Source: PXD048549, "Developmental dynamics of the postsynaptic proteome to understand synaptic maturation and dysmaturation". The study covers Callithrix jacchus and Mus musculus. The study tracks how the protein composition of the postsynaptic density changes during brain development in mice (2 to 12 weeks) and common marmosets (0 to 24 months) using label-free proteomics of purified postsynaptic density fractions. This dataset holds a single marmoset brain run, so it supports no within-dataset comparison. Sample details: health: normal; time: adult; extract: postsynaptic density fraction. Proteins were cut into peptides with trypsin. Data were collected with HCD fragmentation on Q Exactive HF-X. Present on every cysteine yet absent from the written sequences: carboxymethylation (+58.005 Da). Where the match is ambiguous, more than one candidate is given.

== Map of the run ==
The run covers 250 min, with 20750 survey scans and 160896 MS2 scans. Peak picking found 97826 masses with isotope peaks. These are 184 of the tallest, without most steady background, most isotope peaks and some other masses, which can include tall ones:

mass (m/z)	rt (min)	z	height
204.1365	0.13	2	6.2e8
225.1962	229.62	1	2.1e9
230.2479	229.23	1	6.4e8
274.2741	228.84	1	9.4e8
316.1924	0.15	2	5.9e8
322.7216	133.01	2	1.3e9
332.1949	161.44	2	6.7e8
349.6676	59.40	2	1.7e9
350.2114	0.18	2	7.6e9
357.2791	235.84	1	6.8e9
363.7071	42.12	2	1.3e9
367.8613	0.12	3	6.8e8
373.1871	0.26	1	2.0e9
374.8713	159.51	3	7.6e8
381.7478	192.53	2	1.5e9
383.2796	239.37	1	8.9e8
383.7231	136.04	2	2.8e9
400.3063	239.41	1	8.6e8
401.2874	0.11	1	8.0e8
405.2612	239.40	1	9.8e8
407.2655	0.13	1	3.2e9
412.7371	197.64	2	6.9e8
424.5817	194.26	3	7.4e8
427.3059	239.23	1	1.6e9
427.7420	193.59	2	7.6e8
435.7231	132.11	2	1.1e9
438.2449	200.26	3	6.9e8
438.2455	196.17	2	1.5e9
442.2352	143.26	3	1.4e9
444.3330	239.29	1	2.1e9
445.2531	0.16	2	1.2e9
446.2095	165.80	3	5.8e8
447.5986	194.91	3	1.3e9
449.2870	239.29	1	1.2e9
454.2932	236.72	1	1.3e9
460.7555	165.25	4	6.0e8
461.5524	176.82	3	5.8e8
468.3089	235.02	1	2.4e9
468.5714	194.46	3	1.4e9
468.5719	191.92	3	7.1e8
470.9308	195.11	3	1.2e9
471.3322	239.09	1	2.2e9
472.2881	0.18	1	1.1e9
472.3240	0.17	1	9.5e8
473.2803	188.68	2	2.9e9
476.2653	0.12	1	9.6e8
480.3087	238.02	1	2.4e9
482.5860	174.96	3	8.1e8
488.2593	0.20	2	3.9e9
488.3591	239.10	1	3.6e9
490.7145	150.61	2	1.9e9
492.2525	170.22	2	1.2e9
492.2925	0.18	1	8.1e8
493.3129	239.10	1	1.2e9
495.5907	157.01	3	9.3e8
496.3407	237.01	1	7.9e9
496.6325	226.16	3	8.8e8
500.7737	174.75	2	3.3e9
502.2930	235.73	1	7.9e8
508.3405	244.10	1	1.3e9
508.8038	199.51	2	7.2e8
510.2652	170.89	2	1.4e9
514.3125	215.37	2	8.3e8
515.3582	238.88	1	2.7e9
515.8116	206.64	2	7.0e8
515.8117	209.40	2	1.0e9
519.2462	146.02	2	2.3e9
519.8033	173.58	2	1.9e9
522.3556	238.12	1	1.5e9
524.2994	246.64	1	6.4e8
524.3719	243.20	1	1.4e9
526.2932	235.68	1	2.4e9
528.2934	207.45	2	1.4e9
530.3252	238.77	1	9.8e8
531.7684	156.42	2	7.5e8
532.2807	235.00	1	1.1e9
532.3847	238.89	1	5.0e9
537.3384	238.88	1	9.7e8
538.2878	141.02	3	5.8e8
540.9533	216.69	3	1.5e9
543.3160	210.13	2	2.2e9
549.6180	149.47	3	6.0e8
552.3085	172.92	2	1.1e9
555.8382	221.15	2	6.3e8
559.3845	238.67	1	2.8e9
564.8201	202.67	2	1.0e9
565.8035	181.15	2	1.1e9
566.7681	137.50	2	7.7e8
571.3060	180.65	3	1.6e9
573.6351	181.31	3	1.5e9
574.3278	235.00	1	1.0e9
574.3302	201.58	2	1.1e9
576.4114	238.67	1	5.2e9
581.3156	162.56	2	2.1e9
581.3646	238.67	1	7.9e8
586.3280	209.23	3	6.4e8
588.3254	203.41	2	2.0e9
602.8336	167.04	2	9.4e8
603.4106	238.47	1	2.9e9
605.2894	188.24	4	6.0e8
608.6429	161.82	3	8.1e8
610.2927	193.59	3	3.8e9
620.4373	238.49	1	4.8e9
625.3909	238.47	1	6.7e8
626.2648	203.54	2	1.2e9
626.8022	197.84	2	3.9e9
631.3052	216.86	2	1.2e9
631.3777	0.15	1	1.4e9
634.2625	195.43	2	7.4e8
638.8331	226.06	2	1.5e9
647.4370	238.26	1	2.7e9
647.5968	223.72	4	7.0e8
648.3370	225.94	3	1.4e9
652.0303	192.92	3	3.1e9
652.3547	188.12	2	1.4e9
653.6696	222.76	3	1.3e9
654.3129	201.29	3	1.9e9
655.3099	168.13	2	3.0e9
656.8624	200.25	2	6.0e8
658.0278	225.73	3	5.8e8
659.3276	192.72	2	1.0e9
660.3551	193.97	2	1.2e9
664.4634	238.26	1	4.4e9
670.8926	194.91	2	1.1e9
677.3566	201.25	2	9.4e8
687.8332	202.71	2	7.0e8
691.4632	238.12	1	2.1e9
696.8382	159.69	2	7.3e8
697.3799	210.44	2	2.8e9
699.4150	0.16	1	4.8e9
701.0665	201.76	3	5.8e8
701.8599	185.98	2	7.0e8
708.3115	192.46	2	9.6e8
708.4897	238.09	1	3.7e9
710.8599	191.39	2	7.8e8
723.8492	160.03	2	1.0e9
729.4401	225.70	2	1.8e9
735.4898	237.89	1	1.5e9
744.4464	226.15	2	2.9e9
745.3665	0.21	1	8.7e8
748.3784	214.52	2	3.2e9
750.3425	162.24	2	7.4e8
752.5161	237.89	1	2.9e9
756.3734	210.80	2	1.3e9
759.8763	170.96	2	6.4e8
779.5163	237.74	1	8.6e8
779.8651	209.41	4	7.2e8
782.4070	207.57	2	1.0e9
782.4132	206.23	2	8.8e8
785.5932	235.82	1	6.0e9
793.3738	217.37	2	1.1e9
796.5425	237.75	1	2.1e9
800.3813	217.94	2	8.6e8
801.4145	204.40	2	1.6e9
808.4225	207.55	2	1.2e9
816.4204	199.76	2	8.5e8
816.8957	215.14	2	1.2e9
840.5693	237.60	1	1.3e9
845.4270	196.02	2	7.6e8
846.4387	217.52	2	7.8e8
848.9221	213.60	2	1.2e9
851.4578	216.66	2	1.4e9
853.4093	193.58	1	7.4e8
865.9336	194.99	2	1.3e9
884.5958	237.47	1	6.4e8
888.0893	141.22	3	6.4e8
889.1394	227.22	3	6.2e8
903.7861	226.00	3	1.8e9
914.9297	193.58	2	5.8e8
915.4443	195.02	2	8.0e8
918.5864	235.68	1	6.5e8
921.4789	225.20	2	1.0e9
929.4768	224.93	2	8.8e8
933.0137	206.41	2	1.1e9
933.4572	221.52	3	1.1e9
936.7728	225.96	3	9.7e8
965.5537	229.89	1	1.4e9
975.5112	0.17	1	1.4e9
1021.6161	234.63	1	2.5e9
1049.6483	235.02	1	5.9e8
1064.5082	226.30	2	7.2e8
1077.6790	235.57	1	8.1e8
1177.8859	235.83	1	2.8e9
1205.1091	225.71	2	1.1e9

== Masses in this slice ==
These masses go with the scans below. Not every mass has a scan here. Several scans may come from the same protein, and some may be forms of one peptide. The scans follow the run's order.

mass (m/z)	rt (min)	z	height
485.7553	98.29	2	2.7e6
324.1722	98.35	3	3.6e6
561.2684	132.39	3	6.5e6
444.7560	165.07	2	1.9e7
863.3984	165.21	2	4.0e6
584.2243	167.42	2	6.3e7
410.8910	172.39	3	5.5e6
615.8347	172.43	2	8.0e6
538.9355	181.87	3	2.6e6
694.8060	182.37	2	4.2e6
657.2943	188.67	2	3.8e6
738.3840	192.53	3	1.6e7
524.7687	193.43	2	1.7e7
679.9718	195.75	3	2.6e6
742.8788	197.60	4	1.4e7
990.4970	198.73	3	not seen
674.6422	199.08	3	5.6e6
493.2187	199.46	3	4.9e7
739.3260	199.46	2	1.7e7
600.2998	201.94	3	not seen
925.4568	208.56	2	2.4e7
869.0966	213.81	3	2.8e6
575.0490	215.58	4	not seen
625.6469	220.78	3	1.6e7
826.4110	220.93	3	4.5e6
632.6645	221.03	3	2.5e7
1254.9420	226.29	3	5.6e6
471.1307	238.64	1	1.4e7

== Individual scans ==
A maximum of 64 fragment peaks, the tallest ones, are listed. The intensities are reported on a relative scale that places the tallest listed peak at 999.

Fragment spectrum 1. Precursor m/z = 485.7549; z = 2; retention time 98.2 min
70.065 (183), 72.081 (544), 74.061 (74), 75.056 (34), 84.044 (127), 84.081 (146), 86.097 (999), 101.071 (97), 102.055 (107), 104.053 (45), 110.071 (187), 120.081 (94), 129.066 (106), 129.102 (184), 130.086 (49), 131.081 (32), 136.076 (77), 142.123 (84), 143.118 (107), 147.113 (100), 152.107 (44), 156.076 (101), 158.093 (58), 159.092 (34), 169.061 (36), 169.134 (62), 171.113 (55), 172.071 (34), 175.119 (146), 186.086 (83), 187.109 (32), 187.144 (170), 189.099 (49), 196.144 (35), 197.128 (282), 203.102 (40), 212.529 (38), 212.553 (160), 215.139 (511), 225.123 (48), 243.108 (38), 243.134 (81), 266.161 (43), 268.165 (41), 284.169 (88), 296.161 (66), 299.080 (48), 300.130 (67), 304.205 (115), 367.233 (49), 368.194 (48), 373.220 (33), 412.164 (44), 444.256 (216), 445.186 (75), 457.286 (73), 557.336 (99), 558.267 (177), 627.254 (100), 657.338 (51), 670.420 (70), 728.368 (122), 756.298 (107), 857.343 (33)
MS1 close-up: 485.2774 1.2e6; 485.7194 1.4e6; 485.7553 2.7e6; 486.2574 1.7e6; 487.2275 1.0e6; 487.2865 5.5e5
Peak annotations:
- 147.113: y1+
- 284.169: y2+
- 445.186: y3+
- 558.267: y4+
- 657.338: y5+
- 728.368: y6+
- 243.134: b2+
- 129.102: y1-H2O+
- 130.086: y1-NH3+
- 266.161: y2-H2O+
- 225.123: b2-H2O+
- 296.161: b3-H2O+
- 102.055: a1+
- 215.139: a2+
- 143.118: internal AV-CO
- 171.113: internal AV
- 299.080: internal CH
- 412.164: internal LCH
- 72.081: immonium V
- 84.044: immonium E-H2O
- 84.081: immonium K-NH3
- 86.097: immonium L/I
- 110.071: immonium H
Possible peptides:
- EIAVLCHK (confidence 0.99)
Source protein: Amphiphysin (AMPH, A0A8I3W6J3)

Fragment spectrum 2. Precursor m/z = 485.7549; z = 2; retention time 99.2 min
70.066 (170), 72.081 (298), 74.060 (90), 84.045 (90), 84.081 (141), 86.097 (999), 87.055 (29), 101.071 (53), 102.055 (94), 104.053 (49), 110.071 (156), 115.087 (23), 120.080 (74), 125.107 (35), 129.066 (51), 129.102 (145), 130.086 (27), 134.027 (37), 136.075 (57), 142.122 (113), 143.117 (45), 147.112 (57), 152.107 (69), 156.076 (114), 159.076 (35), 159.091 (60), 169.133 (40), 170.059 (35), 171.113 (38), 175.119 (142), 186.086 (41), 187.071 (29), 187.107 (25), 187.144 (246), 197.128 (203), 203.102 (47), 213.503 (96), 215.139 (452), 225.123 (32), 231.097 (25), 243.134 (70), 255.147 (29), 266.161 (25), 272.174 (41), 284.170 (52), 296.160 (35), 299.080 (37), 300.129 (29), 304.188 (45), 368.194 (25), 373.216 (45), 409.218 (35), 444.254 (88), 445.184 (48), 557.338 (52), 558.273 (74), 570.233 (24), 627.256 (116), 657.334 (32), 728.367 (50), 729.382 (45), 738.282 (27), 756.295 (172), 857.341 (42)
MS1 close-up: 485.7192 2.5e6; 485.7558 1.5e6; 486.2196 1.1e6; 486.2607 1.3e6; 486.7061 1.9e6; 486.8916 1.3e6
The same precursor as scan 1. The peaks in common include scan 1's b2+, y1+, y2+, y3+, y4+, y5+ and y6+.
Peak annotations:
- 147.112: y1+
- 284.170: y2+
- 445.184: y3+
- 558.273: y4+
- 657.334: y5+
- 728.367: y6+
- 243.134: b2+
- 129.102: y1-H2O+
- 130.086: y1-NH3+
- 266.161: y2-H2O+
- 225.123: b2-H2O+
- 296.160: b3-H2O+
- 102.055: a1+
- 215.139: a2+
- 143.117: internal AV-CO
- 171.113: internal AV
- 299.080: internal CH
- 72.081: immonium V
- 84.045: immonium E-H2O
- 84.081: immonium K-NH3
- 86.097: immonium L/I
- 110.071: immonium H
Possible peptides:
- EIAVLCHK (confidence 0.99)
Source protein: Amphiphysin (AMPH, A0A8I3W6J3)
Likely interfering peptide: LTEGCSFR (2+), giving y1+ 175.119, y3+ 409.218, y4+ 570.233, y5+ 627.256, y6+ 756.295, y7+ 857.341

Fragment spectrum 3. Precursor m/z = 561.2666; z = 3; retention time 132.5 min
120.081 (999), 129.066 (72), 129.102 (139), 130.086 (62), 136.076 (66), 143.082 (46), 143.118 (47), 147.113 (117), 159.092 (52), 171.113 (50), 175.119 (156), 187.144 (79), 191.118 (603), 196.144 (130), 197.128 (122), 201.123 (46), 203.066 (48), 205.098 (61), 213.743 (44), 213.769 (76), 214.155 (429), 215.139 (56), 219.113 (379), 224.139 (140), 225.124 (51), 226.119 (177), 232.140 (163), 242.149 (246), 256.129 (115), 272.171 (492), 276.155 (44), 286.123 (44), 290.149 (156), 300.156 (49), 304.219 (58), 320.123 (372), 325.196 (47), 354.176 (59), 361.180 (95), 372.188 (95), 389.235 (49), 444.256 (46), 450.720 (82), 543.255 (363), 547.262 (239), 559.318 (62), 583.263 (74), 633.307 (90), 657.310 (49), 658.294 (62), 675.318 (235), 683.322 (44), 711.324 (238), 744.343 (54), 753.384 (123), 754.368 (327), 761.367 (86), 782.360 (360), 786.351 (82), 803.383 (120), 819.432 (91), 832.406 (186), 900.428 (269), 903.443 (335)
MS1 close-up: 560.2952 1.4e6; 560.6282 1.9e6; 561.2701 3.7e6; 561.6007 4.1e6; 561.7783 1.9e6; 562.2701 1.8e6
Peak annotations:
- 175.119: y1+
- 232.140: y2+
- 361.180: y3+
- 547.262: y4+
- 675.318: y5+
- 803.383: y6+
- 900.428: y7+
- 450.720: y7++
- 325.196: b3+
- 583.263: b5+
- 711.324: b6+
- 782.360: b7+
- 657.310: y5-H2O+
- 658.294: y5-NH3+
- 786.351: y6-NH3+
- 754.368: a7+
- 354.176: internal PQQ
- 159.092: immonium W
Possible peptides:
- APRPCQAPQQWEGR (confidence 0.99)
Source protein: Mammalian ependymin-related protein 1 (EPDR1, A0A8J8XIQ5)

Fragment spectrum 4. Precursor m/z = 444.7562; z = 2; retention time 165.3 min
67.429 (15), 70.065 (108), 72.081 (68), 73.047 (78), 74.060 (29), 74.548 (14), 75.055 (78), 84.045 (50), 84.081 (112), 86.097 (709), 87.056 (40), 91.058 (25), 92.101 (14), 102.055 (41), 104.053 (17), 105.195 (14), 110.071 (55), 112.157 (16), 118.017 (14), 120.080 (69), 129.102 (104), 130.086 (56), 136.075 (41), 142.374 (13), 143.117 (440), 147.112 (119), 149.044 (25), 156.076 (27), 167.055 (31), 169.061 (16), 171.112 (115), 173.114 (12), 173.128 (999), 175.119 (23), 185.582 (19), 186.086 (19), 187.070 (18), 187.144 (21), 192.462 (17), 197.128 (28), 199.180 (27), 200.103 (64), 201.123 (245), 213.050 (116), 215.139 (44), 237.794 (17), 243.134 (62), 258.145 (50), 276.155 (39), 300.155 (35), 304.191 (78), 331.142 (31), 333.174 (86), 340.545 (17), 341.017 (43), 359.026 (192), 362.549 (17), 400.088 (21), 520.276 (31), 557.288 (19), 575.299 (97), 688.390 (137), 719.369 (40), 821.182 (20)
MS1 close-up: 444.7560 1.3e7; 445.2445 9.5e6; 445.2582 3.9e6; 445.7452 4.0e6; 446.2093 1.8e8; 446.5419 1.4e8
Peak annotations:
- 147.112: y1+
- 276.155: y2+
- 575.299: y5+
- 688.390: y6+
- 201.123: b2+
- 129.102: y1-H2O+
- 130.086: y1-NH3+
- 258.145: y2-H2O+
- 557.288: y5-H2O+
- 74.060: a1+
- 173.128: a2+
- 143.117: internal IG-CO
- 171.112: internal IG
- 215.139: internal IE-CO
- 243.134: internal IE
- 300.155: internal GIE
- 72.081: immonium V
- 84.045: immonium E-H2O
- 84.081: immonium K-NH3
- 86.097: immonium L/I
- 102.055: immonium E
Possible peptides:
- TVIGIEEK (confidence 0.90)
Source protein: Zinc finger-containing ubiquitin peptidase 1 (ZUFSP, U3DBX6)

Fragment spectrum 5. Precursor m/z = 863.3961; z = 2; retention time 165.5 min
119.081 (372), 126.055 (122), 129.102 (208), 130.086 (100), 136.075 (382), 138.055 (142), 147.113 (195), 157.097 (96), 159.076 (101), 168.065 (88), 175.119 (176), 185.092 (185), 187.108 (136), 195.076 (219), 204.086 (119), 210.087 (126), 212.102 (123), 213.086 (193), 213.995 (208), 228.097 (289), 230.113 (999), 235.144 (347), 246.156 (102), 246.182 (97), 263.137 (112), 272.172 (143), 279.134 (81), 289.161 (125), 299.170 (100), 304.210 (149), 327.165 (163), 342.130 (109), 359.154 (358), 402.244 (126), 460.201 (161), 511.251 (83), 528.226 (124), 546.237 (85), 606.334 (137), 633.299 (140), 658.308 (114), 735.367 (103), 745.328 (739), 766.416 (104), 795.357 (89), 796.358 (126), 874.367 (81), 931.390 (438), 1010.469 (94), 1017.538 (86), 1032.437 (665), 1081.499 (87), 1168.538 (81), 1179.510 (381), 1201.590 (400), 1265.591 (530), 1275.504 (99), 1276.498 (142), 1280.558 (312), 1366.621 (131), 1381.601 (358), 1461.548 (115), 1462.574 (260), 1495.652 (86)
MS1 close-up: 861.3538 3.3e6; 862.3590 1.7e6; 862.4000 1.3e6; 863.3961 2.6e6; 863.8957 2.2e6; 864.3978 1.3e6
Peak annotations:
- 175.119: y1+
- 272.172: y2+
- 745.328: y6+
- 874.367: y7+
- 931.390: y8+
- 1032.437: y9+
- 1179.510: y10+
- 1280.558: y11+
- 1381.601: y12+
- 159.076: b2+
- 228.097: b3-H2O+
- 327.165: b4-H2O+
Possible peptides:
- ASSVTTFTGEPNTCPR (confidence 0.90)
Source protein: Cysteine-rich protein 2 (CRIP2, U3EN56)
Likely interfering peptide: TQETPSAQM[Oxidation]EGFLNR (2+), giving b2+ 230.113, y2+ 289.161, b3+ 359.154, y3+ 402.244, b4+ 460.201, y5+ 606.334, y8+ 1010.469, y10+ 1168.538, y11+ 1265.591

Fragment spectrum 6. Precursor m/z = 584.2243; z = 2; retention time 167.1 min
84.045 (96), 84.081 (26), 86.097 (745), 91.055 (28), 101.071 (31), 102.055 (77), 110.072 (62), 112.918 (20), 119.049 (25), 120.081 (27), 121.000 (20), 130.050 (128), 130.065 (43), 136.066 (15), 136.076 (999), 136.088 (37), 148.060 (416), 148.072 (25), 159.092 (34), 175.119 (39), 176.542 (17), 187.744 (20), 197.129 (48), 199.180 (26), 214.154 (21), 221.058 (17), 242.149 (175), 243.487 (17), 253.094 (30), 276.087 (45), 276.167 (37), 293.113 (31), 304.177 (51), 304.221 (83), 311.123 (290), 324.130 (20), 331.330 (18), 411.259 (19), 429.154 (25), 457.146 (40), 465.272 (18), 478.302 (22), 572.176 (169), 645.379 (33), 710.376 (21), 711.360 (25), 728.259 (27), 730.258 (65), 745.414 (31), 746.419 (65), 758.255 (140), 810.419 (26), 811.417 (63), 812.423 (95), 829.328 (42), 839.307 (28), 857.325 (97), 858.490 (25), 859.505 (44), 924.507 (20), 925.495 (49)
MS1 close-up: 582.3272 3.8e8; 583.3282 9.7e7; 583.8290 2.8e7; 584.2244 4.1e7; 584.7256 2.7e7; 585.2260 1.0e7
Peak annotations:
- 148.060: y1+
- 311.123: y2+
- 457.146: b4+
- 572.176: b5+
- 758.255: b6+
- 857.325: b7+
- 130.050: y1-H2O+
- 293.113: y2-H2O+
- 839.307: b7-H2O+
- 221.058: a2+
- 429.154: a4+
- 730.258: a6+
- 829.328: a7+
- 253.094: internal HD
- 324.130: internal AHD
- 84.045: immonium E-H2O
- 102.055: immonium E
- 110.072: immonium H
- 136.076: immonium Y
- 159.092: immonium W
Possible peptides:
- SCAHDWVYE (confidence 0.98)
Source protein: Nucleoside diphosphate kinase (NME2, F6YGJ2)

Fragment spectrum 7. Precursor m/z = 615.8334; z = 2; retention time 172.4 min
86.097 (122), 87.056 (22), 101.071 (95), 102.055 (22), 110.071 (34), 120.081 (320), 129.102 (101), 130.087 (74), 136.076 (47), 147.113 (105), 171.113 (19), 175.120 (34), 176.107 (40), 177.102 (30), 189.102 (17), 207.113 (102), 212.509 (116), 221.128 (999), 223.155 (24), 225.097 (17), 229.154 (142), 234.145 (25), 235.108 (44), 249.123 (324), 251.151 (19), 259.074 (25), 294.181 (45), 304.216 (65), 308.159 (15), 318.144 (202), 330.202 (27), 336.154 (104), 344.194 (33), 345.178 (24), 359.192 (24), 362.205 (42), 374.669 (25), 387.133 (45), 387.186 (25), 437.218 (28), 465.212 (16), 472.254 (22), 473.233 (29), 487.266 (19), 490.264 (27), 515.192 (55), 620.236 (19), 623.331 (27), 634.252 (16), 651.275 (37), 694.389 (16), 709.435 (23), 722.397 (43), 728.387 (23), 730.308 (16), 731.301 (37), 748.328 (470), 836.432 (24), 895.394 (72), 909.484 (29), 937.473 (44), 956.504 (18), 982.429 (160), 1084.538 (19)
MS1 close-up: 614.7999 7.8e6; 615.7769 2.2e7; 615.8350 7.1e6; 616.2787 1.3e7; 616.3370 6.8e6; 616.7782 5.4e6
Peak annotations:
- 147.113: y1+
- 294.181: y2+
- 623.331: b5+
- 722.397: b6+
- 836.432: b7+
- 937.473: b8+
- 1084.538: b9+
- 129.102: y1-H2O+
- 130.087: y1-NH3+
- 87.056: immonium N
- 120.081: immonium F
- 136.076: immonium Y
Possible peptides:
- RVGFYVNTFK (confidence 0.99)
Source protein: Amphiphysin (AMPH, A0A8I3W6J3)

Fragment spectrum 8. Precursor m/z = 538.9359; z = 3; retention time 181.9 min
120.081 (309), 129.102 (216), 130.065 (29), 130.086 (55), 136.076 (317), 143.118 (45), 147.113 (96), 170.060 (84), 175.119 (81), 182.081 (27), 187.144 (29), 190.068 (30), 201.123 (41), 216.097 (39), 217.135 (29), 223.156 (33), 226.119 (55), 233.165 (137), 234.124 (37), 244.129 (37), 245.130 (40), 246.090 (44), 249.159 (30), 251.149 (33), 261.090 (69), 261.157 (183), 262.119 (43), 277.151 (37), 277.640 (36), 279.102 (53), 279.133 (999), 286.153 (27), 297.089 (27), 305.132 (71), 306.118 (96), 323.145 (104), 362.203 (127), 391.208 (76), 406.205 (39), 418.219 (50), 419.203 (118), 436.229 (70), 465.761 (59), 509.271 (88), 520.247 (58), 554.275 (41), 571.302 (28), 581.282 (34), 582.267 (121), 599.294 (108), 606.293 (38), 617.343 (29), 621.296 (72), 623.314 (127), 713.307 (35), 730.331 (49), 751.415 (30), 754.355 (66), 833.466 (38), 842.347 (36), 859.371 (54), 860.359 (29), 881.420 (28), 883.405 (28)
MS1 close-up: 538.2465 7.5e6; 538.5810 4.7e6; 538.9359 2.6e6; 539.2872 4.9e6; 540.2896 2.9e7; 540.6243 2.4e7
Peak annotations:
- 175.119: y1+
- 406.205: y4+
- 520.247: y5+
- 621.296: y6+
- 286.153: b2+
- 881.420: b7+
Possible peptides:
- WVHLDTEITNSSGR (confidence 0.90)
Source protein: Membrane-associated phosphatidylinositol transfer protein 3 (PITPNM3, U3DUE8)
Likely interfering peptide: QGHIYMEMNFTNK (3+), giving y1+ 147.113, y2+ 261.157, b3+ 323.145, y3+ 362.203, b4+ 436.229, y4+ 509.271, b5+ 599.294, y5+ 623.314, b6+ 730.331, y6+ 754.355, b7+ 859.371

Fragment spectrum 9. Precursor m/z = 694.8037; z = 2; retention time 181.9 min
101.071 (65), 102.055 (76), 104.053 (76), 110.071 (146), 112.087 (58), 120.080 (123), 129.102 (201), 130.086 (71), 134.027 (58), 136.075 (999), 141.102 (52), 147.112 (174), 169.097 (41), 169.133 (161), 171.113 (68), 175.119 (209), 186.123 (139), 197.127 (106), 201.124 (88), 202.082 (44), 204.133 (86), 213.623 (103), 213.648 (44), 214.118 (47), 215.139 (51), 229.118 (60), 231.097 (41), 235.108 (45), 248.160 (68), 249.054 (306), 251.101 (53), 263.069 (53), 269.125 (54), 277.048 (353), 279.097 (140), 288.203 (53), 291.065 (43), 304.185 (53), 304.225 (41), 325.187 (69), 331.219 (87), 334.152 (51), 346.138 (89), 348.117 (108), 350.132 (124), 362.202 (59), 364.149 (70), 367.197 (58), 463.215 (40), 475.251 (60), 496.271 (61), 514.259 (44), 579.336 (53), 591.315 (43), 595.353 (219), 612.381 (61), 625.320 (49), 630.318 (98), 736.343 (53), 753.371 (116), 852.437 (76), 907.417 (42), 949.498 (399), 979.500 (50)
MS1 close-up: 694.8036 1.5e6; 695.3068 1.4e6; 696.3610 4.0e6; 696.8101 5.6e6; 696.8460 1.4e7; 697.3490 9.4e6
Peak annotations:
- 147.112: y1+
- 248.160: y2+
- 496.271: y4+
- 625.320: y5+
- 753.371: y6+
- 852.437: y7+
- 949.498: y8+
- 475.251: y8++
- 277.048: b2+
- 129.102: y1-H2O+
- 130.086: y1-NH3+
- 736.343: y6-NH3+
- 249.054: a2+
- 169.133: internal PV-CO
- 197.127: internal PV
- 231.097: internal ET
- 325.187: internal PVQ
- 101.071: immonium Q
- 102.055: immonium E
- 120.080: immonium F
- 136.075: immonium Y
Possible peptides:
- DCYPVQETFTK (confidence 0.99)
Source protein: Mammalian ependymin-related protein 1 (EPDR1, A0A8J8XIQ5)

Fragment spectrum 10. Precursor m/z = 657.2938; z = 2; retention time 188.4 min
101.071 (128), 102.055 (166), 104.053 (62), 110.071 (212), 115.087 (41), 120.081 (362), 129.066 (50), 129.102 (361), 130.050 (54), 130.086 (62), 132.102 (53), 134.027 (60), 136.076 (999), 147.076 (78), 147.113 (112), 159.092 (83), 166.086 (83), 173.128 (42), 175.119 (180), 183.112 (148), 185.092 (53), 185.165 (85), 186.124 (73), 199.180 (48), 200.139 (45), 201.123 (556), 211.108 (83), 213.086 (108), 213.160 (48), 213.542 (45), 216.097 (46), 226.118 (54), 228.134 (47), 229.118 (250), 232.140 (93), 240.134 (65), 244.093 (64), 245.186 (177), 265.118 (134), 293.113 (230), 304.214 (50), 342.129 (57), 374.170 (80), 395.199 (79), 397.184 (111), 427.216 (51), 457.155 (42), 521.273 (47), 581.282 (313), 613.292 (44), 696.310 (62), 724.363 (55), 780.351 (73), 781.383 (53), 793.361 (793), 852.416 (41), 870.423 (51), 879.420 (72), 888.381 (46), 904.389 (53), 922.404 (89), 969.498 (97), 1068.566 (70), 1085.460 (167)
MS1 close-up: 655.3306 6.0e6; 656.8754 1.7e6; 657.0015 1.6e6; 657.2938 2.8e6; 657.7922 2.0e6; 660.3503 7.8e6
Peak annotations:
- 175.119: y1+
- 232.140: y2+
- 395.199: y3+
- 581.282: y4+
- 696.310: y5+
- 793.361: y6+
- 397.184: y6++
- 922.404: y7+
- 1085.460: y8+
- 229.118: b2+
- 904.389: y7-H2O+
- 211.108: b2-H2O+
- 374.170: b3-H2O+
- 102.055: a1+
- 201.123: a2+
- 185.092: internal PD-CO
- 213.086: internal PD
- 265.118: internal YE-CO
- 293.113: internal YE
- 342.129: internal EPD
- 136.076: immonium Y
- 159.092: immonium W
Possible peptides:
- EVYEPDWYGR (confidence 0.99)
Source protein: Amphiphysin (AMPH, A0A8I3W6J3)

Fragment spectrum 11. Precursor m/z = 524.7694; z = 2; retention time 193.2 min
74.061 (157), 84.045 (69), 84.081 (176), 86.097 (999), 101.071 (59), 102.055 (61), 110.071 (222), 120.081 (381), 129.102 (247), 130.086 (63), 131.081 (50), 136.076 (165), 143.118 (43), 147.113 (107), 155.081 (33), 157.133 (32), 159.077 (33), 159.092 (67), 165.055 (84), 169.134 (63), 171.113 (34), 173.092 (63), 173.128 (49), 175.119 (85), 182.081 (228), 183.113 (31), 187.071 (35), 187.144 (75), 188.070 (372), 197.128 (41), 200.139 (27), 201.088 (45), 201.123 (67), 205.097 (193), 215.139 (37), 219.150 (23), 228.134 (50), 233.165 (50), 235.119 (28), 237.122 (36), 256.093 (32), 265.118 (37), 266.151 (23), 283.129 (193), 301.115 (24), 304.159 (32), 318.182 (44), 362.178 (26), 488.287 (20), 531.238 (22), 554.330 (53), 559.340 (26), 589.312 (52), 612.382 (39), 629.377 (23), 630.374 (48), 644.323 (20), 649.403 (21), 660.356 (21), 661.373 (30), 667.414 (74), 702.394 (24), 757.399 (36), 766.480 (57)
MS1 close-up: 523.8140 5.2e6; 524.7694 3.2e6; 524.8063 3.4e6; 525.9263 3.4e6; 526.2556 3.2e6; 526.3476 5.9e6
Peak annotations:
- 205.097: y1+
- 318.182: y2+
- 159.077: b2+
- 531.238: b5+
- 644.323: b6+
- 256.093: b3-H2O+
- 131.081: a2+
- 84.045: immonium E-H2O
- 84.081: immonium K-NH3
- 86.097: immonium L/I
- 102.055: immonium E
- 159.092: immonium W
Possible peptides:
- SADKEISLW (confidence 0.65)
Source protein: Nucleoside diphosphate kinase (NME2, F6YGJ2), if the peptide is right

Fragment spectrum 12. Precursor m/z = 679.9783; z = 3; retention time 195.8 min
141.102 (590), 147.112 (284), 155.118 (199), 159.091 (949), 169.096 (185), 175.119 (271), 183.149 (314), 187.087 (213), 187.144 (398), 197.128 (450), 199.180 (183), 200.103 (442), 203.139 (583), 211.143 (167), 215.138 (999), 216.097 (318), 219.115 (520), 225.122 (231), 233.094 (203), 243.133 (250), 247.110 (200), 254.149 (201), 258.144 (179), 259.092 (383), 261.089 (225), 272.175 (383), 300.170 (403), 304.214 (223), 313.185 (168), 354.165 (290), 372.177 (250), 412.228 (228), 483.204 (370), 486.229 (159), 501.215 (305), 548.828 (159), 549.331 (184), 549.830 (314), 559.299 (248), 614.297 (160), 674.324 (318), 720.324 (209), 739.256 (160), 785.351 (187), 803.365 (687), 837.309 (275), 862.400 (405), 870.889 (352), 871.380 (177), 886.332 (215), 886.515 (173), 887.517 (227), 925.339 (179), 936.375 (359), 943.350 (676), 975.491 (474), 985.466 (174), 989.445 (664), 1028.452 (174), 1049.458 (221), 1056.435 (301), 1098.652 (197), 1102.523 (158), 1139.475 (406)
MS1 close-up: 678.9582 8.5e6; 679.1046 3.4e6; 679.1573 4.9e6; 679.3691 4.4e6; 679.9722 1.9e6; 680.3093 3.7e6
Peak annotations:
- 147.112: y1+
- 412.228: y3+
- 559.299: y4+
- 674.324: y5+
- 803.365: y6+
- 989.445: y7+
- 1102.523: y8+
- 247.110: b2+
- 837.309: b7+
- 936.375: b8+
- 1049.458: b9+
- 258.144: y2-NH3+
- 785.351: y6-H2O+
- 985.466: b9-CH4SO+
- 219.115: a2+
- 159.091: immonium W
Possible peptides:
- M[Oxidation]VGEKCDVLWEDFHQK (confidence 0.90)
Source protein: Amphiphysin (AMPH, A0A8I3W6J3)

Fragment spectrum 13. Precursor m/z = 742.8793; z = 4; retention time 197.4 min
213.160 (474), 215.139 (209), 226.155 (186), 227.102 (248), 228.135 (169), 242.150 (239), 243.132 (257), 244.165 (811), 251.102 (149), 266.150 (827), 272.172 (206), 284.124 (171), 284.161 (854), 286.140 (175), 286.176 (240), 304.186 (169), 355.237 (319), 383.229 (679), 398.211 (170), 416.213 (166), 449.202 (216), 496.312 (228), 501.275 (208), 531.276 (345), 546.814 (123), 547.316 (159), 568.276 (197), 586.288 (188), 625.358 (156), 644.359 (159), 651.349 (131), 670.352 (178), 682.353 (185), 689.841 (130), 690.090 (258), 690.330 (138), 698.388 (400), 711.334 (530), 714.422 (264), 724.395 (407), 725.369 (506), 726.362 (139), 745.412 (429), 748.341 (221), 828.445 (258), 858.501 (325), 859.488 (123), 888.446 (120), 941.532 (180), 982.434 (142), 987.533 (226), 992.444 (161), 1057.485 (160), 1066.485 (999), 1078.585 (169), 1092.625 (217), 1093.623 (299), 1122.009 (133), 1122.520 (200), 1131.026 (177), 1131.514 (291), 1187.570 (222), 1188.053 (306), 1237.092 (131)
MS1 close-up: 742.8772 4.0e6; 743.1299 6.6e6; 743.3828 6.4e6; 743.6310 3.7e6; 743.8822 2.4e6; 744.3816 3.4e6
Peak annotations:
- 244.165: y2+
- 531.276: y5+
- 644.359: y6+
- 745.412: y7+
- 858.501: y8+
- 987.533: y9+
- 1066.485: y20++
- 711.334: y20+++
- 1131.026: y21++
- 1187.570: y22++
- 1237.092: y23++
- 689.841: y26++++
- 213.160: b2+
- 496.312: b5+
- 1092.625: b11+
- 226.155: y2-H2O+
- 1057.485: y20-H2O++
- 1122.009: y21-H2O++
- 1122.520: y21-NH3++
- 266.150: internal PSV-H2O
- 284.161: internal PSV
- 286.176: internal SVV
- 383.229: internal PSVV
- 625.358: internal PSVVIE
- 690.090: y26++++ isotope
Possible peptides:
- VIPSVVIEPASNHEGEGEHEITIGTEPK (confidence 0.90)
Source protein: Amphiphysin (AMPH, A0A8I3W6J3)

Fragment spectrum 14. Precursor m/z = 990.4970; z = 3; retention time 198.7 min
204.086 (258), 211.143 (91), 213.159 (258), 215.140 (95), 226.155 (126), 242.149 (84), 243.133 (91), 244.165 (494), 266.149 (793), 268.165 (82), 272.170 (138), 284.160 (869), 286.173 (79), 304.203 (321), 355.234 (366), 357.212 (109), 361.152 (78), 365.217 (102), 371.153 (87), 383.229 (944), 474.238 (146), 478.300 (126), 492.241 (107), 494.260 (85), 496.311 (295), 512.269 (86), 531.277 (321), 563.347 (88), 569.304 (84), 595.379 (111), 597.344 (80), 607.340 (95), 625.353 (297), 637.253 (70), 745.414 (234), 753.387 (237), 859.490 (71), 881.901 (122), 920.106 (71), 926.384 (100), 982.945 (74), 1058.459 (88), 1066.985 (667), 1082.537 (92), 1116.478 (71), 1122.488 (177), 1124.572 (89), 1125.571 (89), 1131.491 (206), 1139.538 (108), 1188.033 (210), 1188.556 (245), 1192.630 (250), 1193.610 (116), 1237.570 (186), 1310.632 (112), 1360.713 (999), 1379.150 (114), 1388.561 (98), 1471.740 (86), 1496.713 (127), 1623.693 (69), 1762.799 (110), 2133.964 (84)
Relative to scan 13, the neutral mass is about 0.98 Da heavier. Shared peaks include that scan's b2+, b5+, y2+, y5+ and y7+. Shifted by that mass, divided by the ion's charge: scan 13's y20++ to 1066.985, y21++ to 1131.491, y23++ to 1237.570.
Peak annotations:
- 244.165: y2+
- 531.277: y5+
- 745.414: y7+
- 494.260: y9++
- 1124.572: y10+
- 1310.632: y12+
- 1496.713: y14+
- 1762.799: y16+
- 881.901: y16++
- 982.945: y18++
- 1066.985: y20++
- 1131.491: y21++
- 1188.033: y22++
- 1237.570: y23++
- 1379.150: y26++
- 213.159: b2+
- 496.311: b5+
- 595.379: b6+
- 226.155: y2-H2O+
- 1058.459: y20-NH3++
- 1122.488: y21-H2O++
- 478.300: b5-H2O+
- 266.149: internal PSV-H2O
- 268.165: internal SVV-H2O
- 284.160: internal PSV
- 286.173: internal SVV
- 371.153: internal PASN[Deamidated]
- 383.229: internal PSVV
- 625.353: internal PSVVIE
- 637.253: internal PASN[Deamidated]HE
- 1125.571: y10+ isotope
Possible peptides:
- VIPSVVIEPASN[Deamidated]HEGEGEHEITIGTEPK (confidence 0.85)
Source protein: Amphiphysin (AMPH, A0A8I3W6J3)

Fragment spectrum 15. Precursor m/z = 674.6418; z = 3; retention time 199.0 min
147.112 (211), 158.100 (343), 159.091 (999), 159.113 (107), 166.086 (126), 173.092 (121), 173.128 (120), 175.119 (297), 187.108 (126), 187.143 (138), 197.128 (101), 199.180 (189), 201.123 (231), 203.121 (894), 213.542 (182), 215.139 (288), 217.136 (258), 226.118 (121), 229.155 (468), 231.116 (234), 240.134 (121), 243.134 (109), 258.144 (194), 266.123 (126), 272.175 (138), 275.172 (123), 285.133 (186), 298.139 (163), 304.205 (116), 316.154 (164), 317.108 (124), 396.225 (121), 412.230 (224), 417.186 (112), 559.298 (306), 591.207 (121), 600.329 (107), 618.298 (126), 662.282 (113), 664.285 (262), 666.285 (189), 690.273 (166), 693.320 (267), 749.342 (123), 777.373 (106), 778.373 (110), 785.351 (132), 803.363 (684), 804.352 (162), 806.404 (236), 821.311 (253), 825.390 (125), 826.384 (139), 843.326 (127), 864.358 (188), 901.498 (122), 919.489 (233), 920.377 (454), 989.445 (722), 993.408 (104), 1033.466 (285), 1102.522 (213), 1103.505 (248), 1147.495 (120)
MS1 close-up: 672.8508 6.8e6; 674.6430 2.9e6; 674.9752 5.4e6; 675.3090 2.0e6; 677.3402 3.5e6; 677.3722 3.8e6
Compared with scan 12, the neutral mass is about 16.01 Da lighter. Shared peaks include that scan's y1+, y3+, y4+, y6+, y7+ and y8+. Moved by the same mass: that scan's b7+ to 821.311, b8+ to 920.377, b9+ to 1033.466.
Peak annotations:
- 147.112: y1+
- 275.172: y2+
- 412.230: y3+
- 559.298: y4+
- 803.363: y6+
- 989.445: y7+
- 1102.522: y8+
- 231.116: b2+
- 417.186: b4+
- 821.311: b7+
- 920.377: b8+
- 1033.466: b9+
- 258.144: y2-NH3+
- 785.351: y6-H2O+
- 666.285: b11-NH3++
- 203.121: a2+
- 266.123: internal HQ
- 285.133: internal FH
- 159.091: immonium W
Possible peptides:
- MVGEKCDVLWEDFHQK (confidence 0.99)
Source protein: Amphiphysin (AMPH, A0A8I3W6J3)

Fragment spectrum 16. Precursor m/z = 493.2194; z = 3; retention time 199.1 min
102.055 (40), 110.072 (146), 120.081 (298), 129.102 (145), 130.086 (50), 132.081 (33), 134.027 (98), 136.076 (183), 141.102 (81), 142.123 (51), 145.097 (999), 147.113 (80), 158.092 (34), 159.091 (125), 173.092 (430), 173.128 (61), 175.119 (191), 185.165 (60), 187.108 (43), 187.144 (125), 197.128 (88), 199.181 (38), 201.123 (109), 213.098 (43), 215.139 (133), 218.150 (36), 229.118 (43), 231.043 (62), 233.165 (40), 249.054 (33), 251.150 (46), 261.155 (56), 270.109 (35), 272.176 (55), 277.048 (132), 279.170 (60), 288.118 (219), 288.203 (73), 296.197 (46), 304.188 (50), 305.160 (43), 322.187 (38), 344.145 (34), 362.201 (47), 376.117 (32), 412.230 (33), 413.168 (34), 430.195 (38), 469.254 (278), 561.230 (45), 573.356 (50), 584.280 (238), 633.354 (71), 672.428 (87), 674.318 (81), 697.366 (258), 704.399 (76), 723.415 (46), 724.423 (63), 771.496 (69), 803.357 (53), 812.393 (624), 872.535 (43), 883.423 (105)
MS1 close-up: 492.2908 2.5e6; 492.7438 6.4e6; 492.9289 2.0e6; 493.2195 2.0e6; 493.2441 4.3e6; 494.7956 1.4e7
Against scan 15, this peptide measures about 544.27 Da lighter. Shared peaks include that scan's y1+, y3+ and y6+. Shifted by that mass: that scan's b7+ to 277.048 (b2+ here), b8+ to 376.117 (b3+ here).
Peak annotations:
- 147.113: y1+
- 412.230: y3+
- 674.318: y5+
- 803.357: y6+
- 277.048: b2+
- 376.117: b3+
- 129.102: y1-H2O+
- 130.086: y1-NH3+
- 134.027: a1+
- 249.054: a2+
- 102.055: immonium E
- 110.072: immonium H
- 120.081: immonium F
- 159.091: immonium W
Possible peptides:
- CDVLWEDFHQK (confidence 0.98)
Source protein: Amphiphysin (AMPH, A0A8I3W6J3)
Likely interfering peptide: QSDVMIVAGTLTNK (3+), giving y2+ 261.155, y3+ 362.201, b4+ 430.195, b5+ 561.230, y6+ 633.354

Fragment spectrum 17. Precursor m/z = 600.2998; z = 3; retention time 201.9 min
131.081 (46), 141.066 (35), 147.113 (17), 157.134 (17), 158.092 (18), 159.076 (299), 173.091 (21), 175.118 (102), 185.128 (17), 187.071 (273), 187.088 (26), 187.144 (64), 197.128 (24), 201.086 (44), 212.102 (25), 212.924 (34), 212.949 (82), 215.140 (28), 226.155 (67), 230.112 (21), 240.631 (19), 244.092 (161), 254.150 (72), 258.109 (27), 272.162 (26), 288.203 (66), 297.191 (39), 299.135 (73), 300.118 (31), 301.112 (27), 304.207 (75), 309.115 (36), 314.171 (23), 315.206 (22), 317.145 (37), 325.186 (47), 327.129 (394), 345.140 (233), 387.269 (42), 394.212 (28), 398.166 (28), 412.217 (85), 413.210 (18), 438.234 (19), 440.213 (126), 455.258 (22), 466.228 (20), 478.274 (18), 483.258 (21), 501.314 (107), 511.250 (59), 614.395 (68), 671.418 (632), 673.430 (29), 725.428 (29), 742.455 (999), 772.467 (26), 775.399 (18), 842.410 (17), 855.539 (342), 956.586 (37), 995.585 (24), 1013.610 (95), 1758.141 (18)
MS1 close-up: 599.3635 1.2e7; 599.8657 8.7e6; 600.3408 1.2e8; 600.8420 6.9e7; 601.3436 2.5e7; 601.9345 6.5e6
Peak annotations: nothing assigned
Possible peptides: not identified

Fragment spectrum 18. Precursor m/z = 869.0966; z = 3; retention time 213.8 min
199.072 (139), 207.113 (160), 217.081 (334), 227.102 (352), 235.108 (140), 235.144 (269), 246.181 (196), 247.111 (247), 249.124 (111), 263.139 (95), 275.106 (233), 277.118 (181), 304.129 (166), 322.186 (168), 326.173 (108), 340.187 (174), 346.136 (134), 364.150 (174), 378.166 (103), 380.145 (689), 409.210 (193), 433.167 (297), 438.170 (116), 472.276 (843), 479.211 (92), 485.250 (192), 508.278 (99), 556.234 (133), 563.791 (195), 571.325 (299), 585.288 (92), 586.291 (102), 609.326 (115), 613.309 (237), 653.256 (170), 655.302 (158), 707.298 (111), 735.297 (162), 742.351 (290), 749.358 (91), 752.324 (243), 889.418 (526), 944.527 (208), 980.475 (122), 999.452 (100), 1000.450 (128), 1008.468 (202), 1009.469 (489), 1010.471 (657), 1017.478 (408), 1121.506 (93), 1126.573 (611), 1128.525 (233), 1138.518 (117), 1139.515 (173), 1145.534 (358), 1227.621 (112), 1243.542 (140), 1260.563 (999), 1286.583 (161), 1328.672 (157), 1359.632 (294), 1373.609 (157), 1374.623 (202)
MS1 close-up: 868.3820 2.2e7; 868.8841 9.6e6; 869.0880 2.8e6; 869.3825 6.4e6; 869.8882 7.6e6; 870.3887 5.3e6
Peak annotations:
- 246.181: y2+
- 472.276: y4+
- 1126.573: y10+
- 563.791: y10++
- 1227.621: y11+
- 1328.672: y12+
- 277.118: b2+
- 653.256: b5+
- 752.324: b6+
- 735.297: b6-NH3+
- 249.124: a2+
- 364.150: a3+
- 326.173: internal VPE
- 340.187: internal PEI
- 556.234: internal PSQNE
- 655.302: internal PSQNEV
Possible peptides:
- FEDNFVPEISVTTPSQNEVPEVK (confidence 0.90)
Source protein: Amphiphysin (AMPH, A0A8I3W6J3)

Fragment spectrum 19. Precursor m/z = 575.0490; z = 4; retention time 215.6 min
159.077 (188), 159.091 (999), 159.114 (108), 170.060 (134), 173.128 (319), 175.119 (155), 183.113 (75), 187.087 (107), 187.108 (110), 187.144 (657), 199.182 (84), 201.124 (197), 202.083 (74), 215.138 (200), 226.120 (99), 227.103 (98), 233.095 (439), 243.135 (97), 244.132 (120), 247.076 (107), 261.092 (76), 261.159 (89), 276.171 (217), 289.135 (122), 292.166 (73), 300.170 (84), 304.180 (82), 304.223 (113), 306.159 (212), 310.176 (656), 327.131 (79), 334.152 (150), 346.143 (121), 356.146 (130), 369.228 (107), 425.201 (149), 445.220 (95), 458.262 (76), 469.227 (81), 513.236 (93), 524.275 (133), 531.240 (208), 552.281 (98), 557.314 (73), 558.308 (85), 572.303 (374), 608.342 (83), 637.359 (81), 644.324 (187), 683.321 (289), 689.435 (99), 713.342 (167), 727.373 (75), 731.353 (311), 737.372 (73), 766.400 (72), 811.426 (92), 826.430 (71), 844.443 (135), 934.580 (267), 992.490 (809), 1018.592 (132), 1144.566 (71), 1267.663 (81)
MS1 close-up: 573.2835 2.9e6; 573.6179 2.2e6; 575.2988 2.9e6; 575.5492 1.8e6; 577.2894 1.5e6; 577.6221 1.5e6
Peak annotations:
- 310.176: y2+
- 425.201: y3+
- 524.275: y4+
- 637.359: y5+
- 766.400: y6+
- 992.490: y8+
- 1267.663: y10+
- 727.373: y11++
- 737.372: y18+++
- 159.077: b2+
- 531.240: b5+
- 644.324: b6+
- 731.353: b7+
- 844.443: b8+
- 292.166: y2-H2O+
- 552.281: y9-NH3++
- 513.236: b5-H2O+
- 713.342: b7-H2O+
- 826.430: b8-H2O+
- 173.128: internal IS-CO
- 183.113: internal IS-H2O
- 201.124: internal IS
- 215.138: internal EI-CO
- 227.103: internal PE
- 243.135: internal EI
- 244.132: internal DK
- 276.171: internal FK
- 300.170: internal LW
- 306.159: internal WF-CO
- 334.152: internal WF
- 356.146: internal PEE
- 458.262: internal KEIS
- 469.227: internal PEEL
- 683.321: internal PEELVD
- 159.091: immonium W
Possible peptides:
- SADKEISLWFKPEELVDYK (confidence 0.99)
Source protein: Nucleoside diphosphate kinase (NME2, F6YGJ2)

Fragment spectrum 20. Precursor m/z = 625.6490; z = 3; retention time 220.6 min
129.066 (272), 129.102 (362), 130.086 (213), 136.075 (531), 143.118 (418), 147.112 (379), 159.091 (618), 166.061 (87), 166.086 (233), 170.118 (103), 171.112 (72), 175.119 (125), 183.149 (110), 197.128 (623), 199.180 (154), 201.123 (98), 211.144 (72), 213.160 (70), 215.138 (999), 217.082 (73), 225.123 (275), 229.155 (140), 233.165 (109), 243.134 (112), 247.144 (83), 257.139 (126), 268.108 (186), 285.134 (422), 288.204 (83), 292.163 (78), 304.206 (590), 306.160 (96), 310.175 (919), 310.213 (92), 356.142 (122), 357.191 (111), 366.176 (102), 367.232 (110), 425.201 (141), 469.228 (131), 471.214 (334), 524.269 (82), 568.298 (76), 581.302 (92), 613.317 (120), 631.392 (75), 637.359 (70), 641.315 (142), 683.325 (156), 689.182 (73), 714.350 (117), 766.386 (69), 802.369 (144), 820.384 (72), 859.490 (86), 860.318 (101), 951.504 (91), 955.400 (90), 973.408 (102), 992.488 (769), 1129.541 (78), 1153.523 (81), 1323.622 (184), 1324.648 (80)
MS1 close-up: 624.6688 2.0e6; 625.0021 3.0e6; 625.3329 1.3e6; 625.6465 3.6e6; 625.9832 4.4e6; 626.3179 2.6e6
Peak annotations:
- 147.112: y1+
- 310.175: y2+
- 425.201: y3+
- 524.269: y4+
- 637.359: y5+
- 766.386: y6+
- 992.488: y8+
- 1129.541: y9+
- 243.134: b2+
- 129.102: y1-H2O+
- 130.086: y1-NH3+
- 292.163: y2-H2O+
- 225.123: b2-H2O+
- 581.302: b5-H2O+
- 215.138: a2+
- 143.118: internal IG-CO
- 171.112: internal IG
- 213.160: internal LV
- 257.139: internal FH-CO
- 285.134: internal FH
- 356.142: internal PEE
- 357.191: internal GLW
- 469.228: internal PEEL
- 471.214: internal WFH
- 568.298: internal PEELV
- 683.325: internal PEELVD
- 136.075: immonium Y
- 159.091: immonium W
Possible peptides:
- EIGLWFHPEELVDYK (confidence 0.99)
Source protein: a variant or close relative of Nucleoside diphosphate kinase (NME2, F6YGJ2)

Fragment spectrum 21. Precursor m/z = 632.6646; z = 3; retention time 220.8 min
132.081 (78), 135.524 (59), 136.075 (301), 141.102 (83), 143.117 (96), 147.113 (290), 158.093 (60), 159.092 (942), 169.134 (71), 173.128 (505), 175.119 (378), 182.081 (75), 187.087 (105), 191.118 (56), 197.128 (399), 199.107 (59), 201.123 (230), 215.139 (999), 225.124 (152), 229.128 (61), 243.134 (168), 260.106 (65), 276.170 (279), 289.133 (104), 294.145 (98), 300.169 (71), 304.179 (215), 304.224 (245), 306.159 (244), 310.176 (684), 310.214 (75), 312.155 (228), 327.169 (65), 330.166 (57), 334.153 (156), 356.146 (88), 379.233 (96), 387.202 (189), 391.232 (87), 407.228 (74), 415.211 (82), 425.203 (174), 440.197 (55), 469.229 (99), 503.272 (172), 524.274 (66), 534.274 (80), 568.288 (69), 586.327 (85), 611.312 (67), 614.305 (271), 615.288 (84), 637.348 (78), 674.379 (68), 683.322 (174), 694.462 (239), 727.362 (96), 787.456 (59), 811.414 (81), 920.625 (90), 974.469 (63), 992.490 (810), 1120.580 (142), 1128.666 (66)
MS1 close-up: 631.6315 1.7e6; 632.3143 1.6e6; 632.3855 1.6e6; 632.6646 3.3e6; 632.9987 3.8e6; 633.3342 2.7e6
Compared with scan 19, the neutral mass is about 401.19 Da lighter. Shared peaks include scan 19's y2+, y3+, y4+, y5+, y8+ and y11++. Shifted by that mass: that scan's b6+ to 243.134 (b2+ here), b7+ to 330.166 (b3+ here).
Peak annotations:
- 147.113: y1+
- 310.176: y2+
- 425.203: y3+
- 524.274: y4+
- 637.348: y5+
- 992.490: y8+
- 1120.580: y9+
- 727.362: y11++
- 243.134: b2+
- 330.166: b3+
- 974.469: y8-H2O+
- 225.124: b2-H2O+
- 312.155: b3-H2O+
- 611.312: b5-H2O+
- 215.139: a2+
- 173.128: internal IS-CO
- 201.123: internal IS
- 276.170: internal FK
- 300.169: internal LW
- 306.159: internal WF-CO
- 334.153: internal WF
- 356.146: internal PEE
- 387.202: internal SLW
- 469.229: internal PEEL
- 534.274: internal SLWF
- 683.322: internal PEELVD
- 136.075: immonium Y
- 159.092: immonium W
Possible peptides:
- EISLWFKPEELVDYK (confidence 0.99)
Source protein: Nucleoside diphosphate kinase (NME2, F6YGJ2)

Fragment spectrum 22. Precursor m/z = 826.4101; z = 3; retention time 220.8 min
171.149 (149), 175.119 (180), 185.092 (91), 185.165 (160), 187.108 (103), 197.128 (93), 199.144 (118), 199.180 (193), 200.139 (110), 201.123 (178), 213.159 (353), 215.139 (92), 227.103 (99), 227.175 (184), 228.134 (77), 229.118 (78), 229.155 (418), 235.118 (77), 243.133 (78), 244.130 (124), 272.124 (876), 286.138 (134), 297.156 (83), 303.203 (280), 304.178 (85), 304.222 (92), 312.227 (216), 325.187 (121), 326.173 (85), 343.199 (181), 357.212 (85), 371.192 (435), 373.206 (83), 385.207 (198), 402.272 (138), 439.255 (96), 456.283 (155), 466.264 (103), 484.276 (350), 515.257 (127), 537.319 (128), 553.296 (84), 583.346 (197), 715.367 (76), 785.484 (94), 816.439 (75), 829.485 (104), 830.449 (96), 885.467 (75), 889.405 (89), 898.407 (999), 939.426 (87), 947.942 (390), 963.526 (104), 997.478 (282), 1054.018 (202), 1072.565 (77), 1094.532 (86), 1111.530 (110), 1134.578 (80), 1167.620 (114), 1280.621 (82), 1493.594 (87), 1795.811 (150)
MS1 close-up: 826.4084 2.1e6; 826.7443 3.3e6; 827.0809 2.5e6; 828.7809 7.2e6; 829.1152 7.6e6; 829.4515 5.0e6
Peak annotations:
- 303.203: y3+
- 402.272: y4+
- 829.485: y8+
- 1280.621: y12+
- 1795.811: y17+
- 898.407: y17++
- 947.942: y18++
- 997.478: y19++
- 1054.018: y20++
- 272.124: b3+
- 371.192: b4+
- 484.276: b5+
- 583.346: b6+
- 229.155: y2-NH3+
- 889.405: y17-H2O++
- 939.426: y18-NH3++
- 466.264: b5-H2O+
- 244.130: a3+
- 343.199: a4+
- 456.283: a5+
- 171.149: internal VV-CO
- 185.092: internal PS
- 185.165: internal VL-CO
- 197.128: internal VP
- 199.144: internal VV
- 213.159: internal VL
- 312.227: internal VVL
Possible peptides:
- GDVVLVVPSDSEADQDAGWLVGVK with a sodium ion in place of a proton (+21.982 Da); the site is not settled (confidence 0.40)
Source protein: Amphiphysin (AMPH, A0A8I3W6J3), if the peptide is right

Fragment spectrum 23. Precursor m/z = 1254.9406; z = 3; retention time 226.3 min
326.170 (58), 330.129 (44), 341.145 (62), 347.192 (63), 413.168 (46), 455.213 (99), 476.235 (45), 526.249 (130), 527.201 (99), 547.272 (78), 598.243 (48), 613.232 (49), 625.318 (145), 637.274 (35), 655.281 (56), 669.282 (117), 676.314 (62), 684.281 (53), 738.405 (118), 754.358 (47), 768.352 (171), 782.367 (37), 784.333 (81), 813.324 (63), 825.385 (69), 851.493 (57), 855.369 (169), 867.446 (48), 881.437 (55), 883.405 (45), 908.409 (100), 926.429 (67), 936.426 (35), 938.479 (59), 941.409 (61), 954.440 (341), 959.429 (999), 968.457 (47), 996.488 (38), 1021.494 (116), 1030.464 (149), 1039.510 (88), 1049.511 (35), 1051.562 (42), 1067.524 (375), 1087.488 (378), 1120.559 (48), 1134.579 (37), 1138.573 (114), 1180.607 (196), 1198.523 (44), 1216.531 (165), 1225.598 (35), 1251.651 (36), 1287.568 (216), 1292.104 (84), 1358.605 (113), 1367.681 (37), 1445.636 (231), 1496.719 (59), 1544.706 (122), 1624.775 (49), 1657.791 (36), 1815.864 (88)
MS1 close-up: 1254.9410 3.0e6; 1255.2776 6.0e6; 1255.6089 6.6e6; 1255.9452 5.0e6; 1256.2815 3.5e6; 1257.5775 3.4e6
Peak annotations:
- 347.192: y3+
- 476.235: y4+
- 547.272: y5+
- 676.314: y6+
- 959.429: y9+
- 1030.464: y10+
- 1087.488: y11+
- 1216.531: y12+
- 1287.568: y13+
- 1358.605: y14+
- 1445.636: y15+
- 1544.706: y16+
- 1657.791: y17+
- 1815.864: y19+
- 1292.104: y28++
- 330.129: b3+
- 526.249: b5+
- 784.333: b7+
- 855.369: b8+
- 954.440: b9+
- 1067.524: b10+
- 1180.607: b11+
- 1198.523: y12-H2O+
- 936.426: b9-H2O+
- 1049.511: b10-H2O+
- 326.170: internal EPV
- 341.145: internal PGAD
- 413.168: internal PGEE
- 455.213: internal EEPV
- 625.318: internal PVEEAV
Possible peptides:
- AEEPVEEAVIIPGADADAAVGTLVSAAEGAPGEEAEAEK (confidence 0.99)
Source protein: Amphiphysin (AMPH, A0A8I3W6J3)

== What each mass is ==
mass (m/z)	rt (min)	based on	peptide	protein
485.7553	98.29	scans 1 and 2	EIAVLCHK	AMPH
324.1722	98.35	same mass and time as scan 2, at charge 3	EIAVLCHK	AMPH
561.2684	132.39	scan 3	APRPCQAPQQWEGR	EPDR1
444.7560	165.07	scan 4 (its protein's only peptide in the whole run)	TVIGIEEK	ZUFSP (rests on one peptide)
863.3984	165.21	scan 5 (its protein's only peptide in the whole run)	ASSVTTFTGEPNTCPR	CRIP2 (rests on one peptide)
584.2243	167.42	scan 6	SCAHDWVYE	NME2
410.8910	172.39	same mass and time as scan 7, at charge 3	RVGFYVNTFK	AMPH
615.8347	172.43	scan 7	RVGFYVNTFK	AMPH
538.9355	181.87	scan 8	WVHLDTEITNSSGR	PITPNM3
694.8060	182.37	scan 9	DCYPVQETFTK	EPDR1
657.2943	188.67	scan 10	EVYEPDWYGR	AMPH
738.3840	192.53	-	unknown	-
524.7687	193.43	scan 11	SADKEISLW (uncertain)	NME2, if the peptide is right
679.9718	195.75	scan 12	M[Oxidation]VGEKCDVLWEDFHQK	AMPH
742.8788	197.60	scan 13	VIPSVVIEPASNHEGEGEHEITIGTEPK	AMPH
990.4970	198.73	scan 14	VIPSVVIEPASN[Deamidated]HEGEGEHEITIGTEPK	AMPH
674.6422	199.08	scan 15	MVGEKCDVLWEDFHQK	AMPH
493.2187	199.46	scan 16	CDVLWEDFHQK	AMPH
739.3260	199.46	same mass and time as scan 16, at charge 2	CDVLWEDFHQK	AMPH
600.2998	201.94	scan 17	unknown	-
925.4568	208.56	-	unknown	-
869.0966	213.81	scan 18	FEDNFVPEISVTTPSQNEVPEVK	AMPH
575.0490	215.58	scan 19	SADKEISLWFKPEELVDYK	NME2
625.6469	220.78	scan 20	EIGLWFHPEELVDYK	a variant or close relative of NME2
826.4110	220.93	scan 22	GDVVLVVPSDSEADQDAGWLVGVK with a sodium ion in place of a proton (+21.982 Da) (unlocalised) (only a guess)	AMPH, if the peptide is right
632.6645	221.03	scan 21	EISLWFKPEELVDYK	NME2
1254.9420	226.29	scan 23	AEEPVEEAVIIPGADADAAVGTLVSAAEGAPGEEAEAEK	AMPH
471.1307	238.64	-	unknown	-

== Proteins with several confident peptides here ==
- Scans 1, 2, 7, 10, 12, 13, 14, 15, 16, 18 and 23: 8 peptides of Amphiphysin (AMPH, A0A8I3W6J3). These scans cover residues 83-92, 97-112, 198-207, 219-226, 324-346, 632-670 and 711-738 of its 867 residues. Scan 22 may belong here too.
- Scans 3 and 9: 2 peptides of Mammalian ependymin-related protein 1 (EPDR1, A0A8J8XIQ5). These scans cover residues 38-51 and 171-181 of its 229 residues.
- Scans 6, 19, 20 and 21: 4 peptides of Nucleoside diphosphate kinase (NME2, F6YGJ2) or of its close relatives. Scan 11 may belong here too.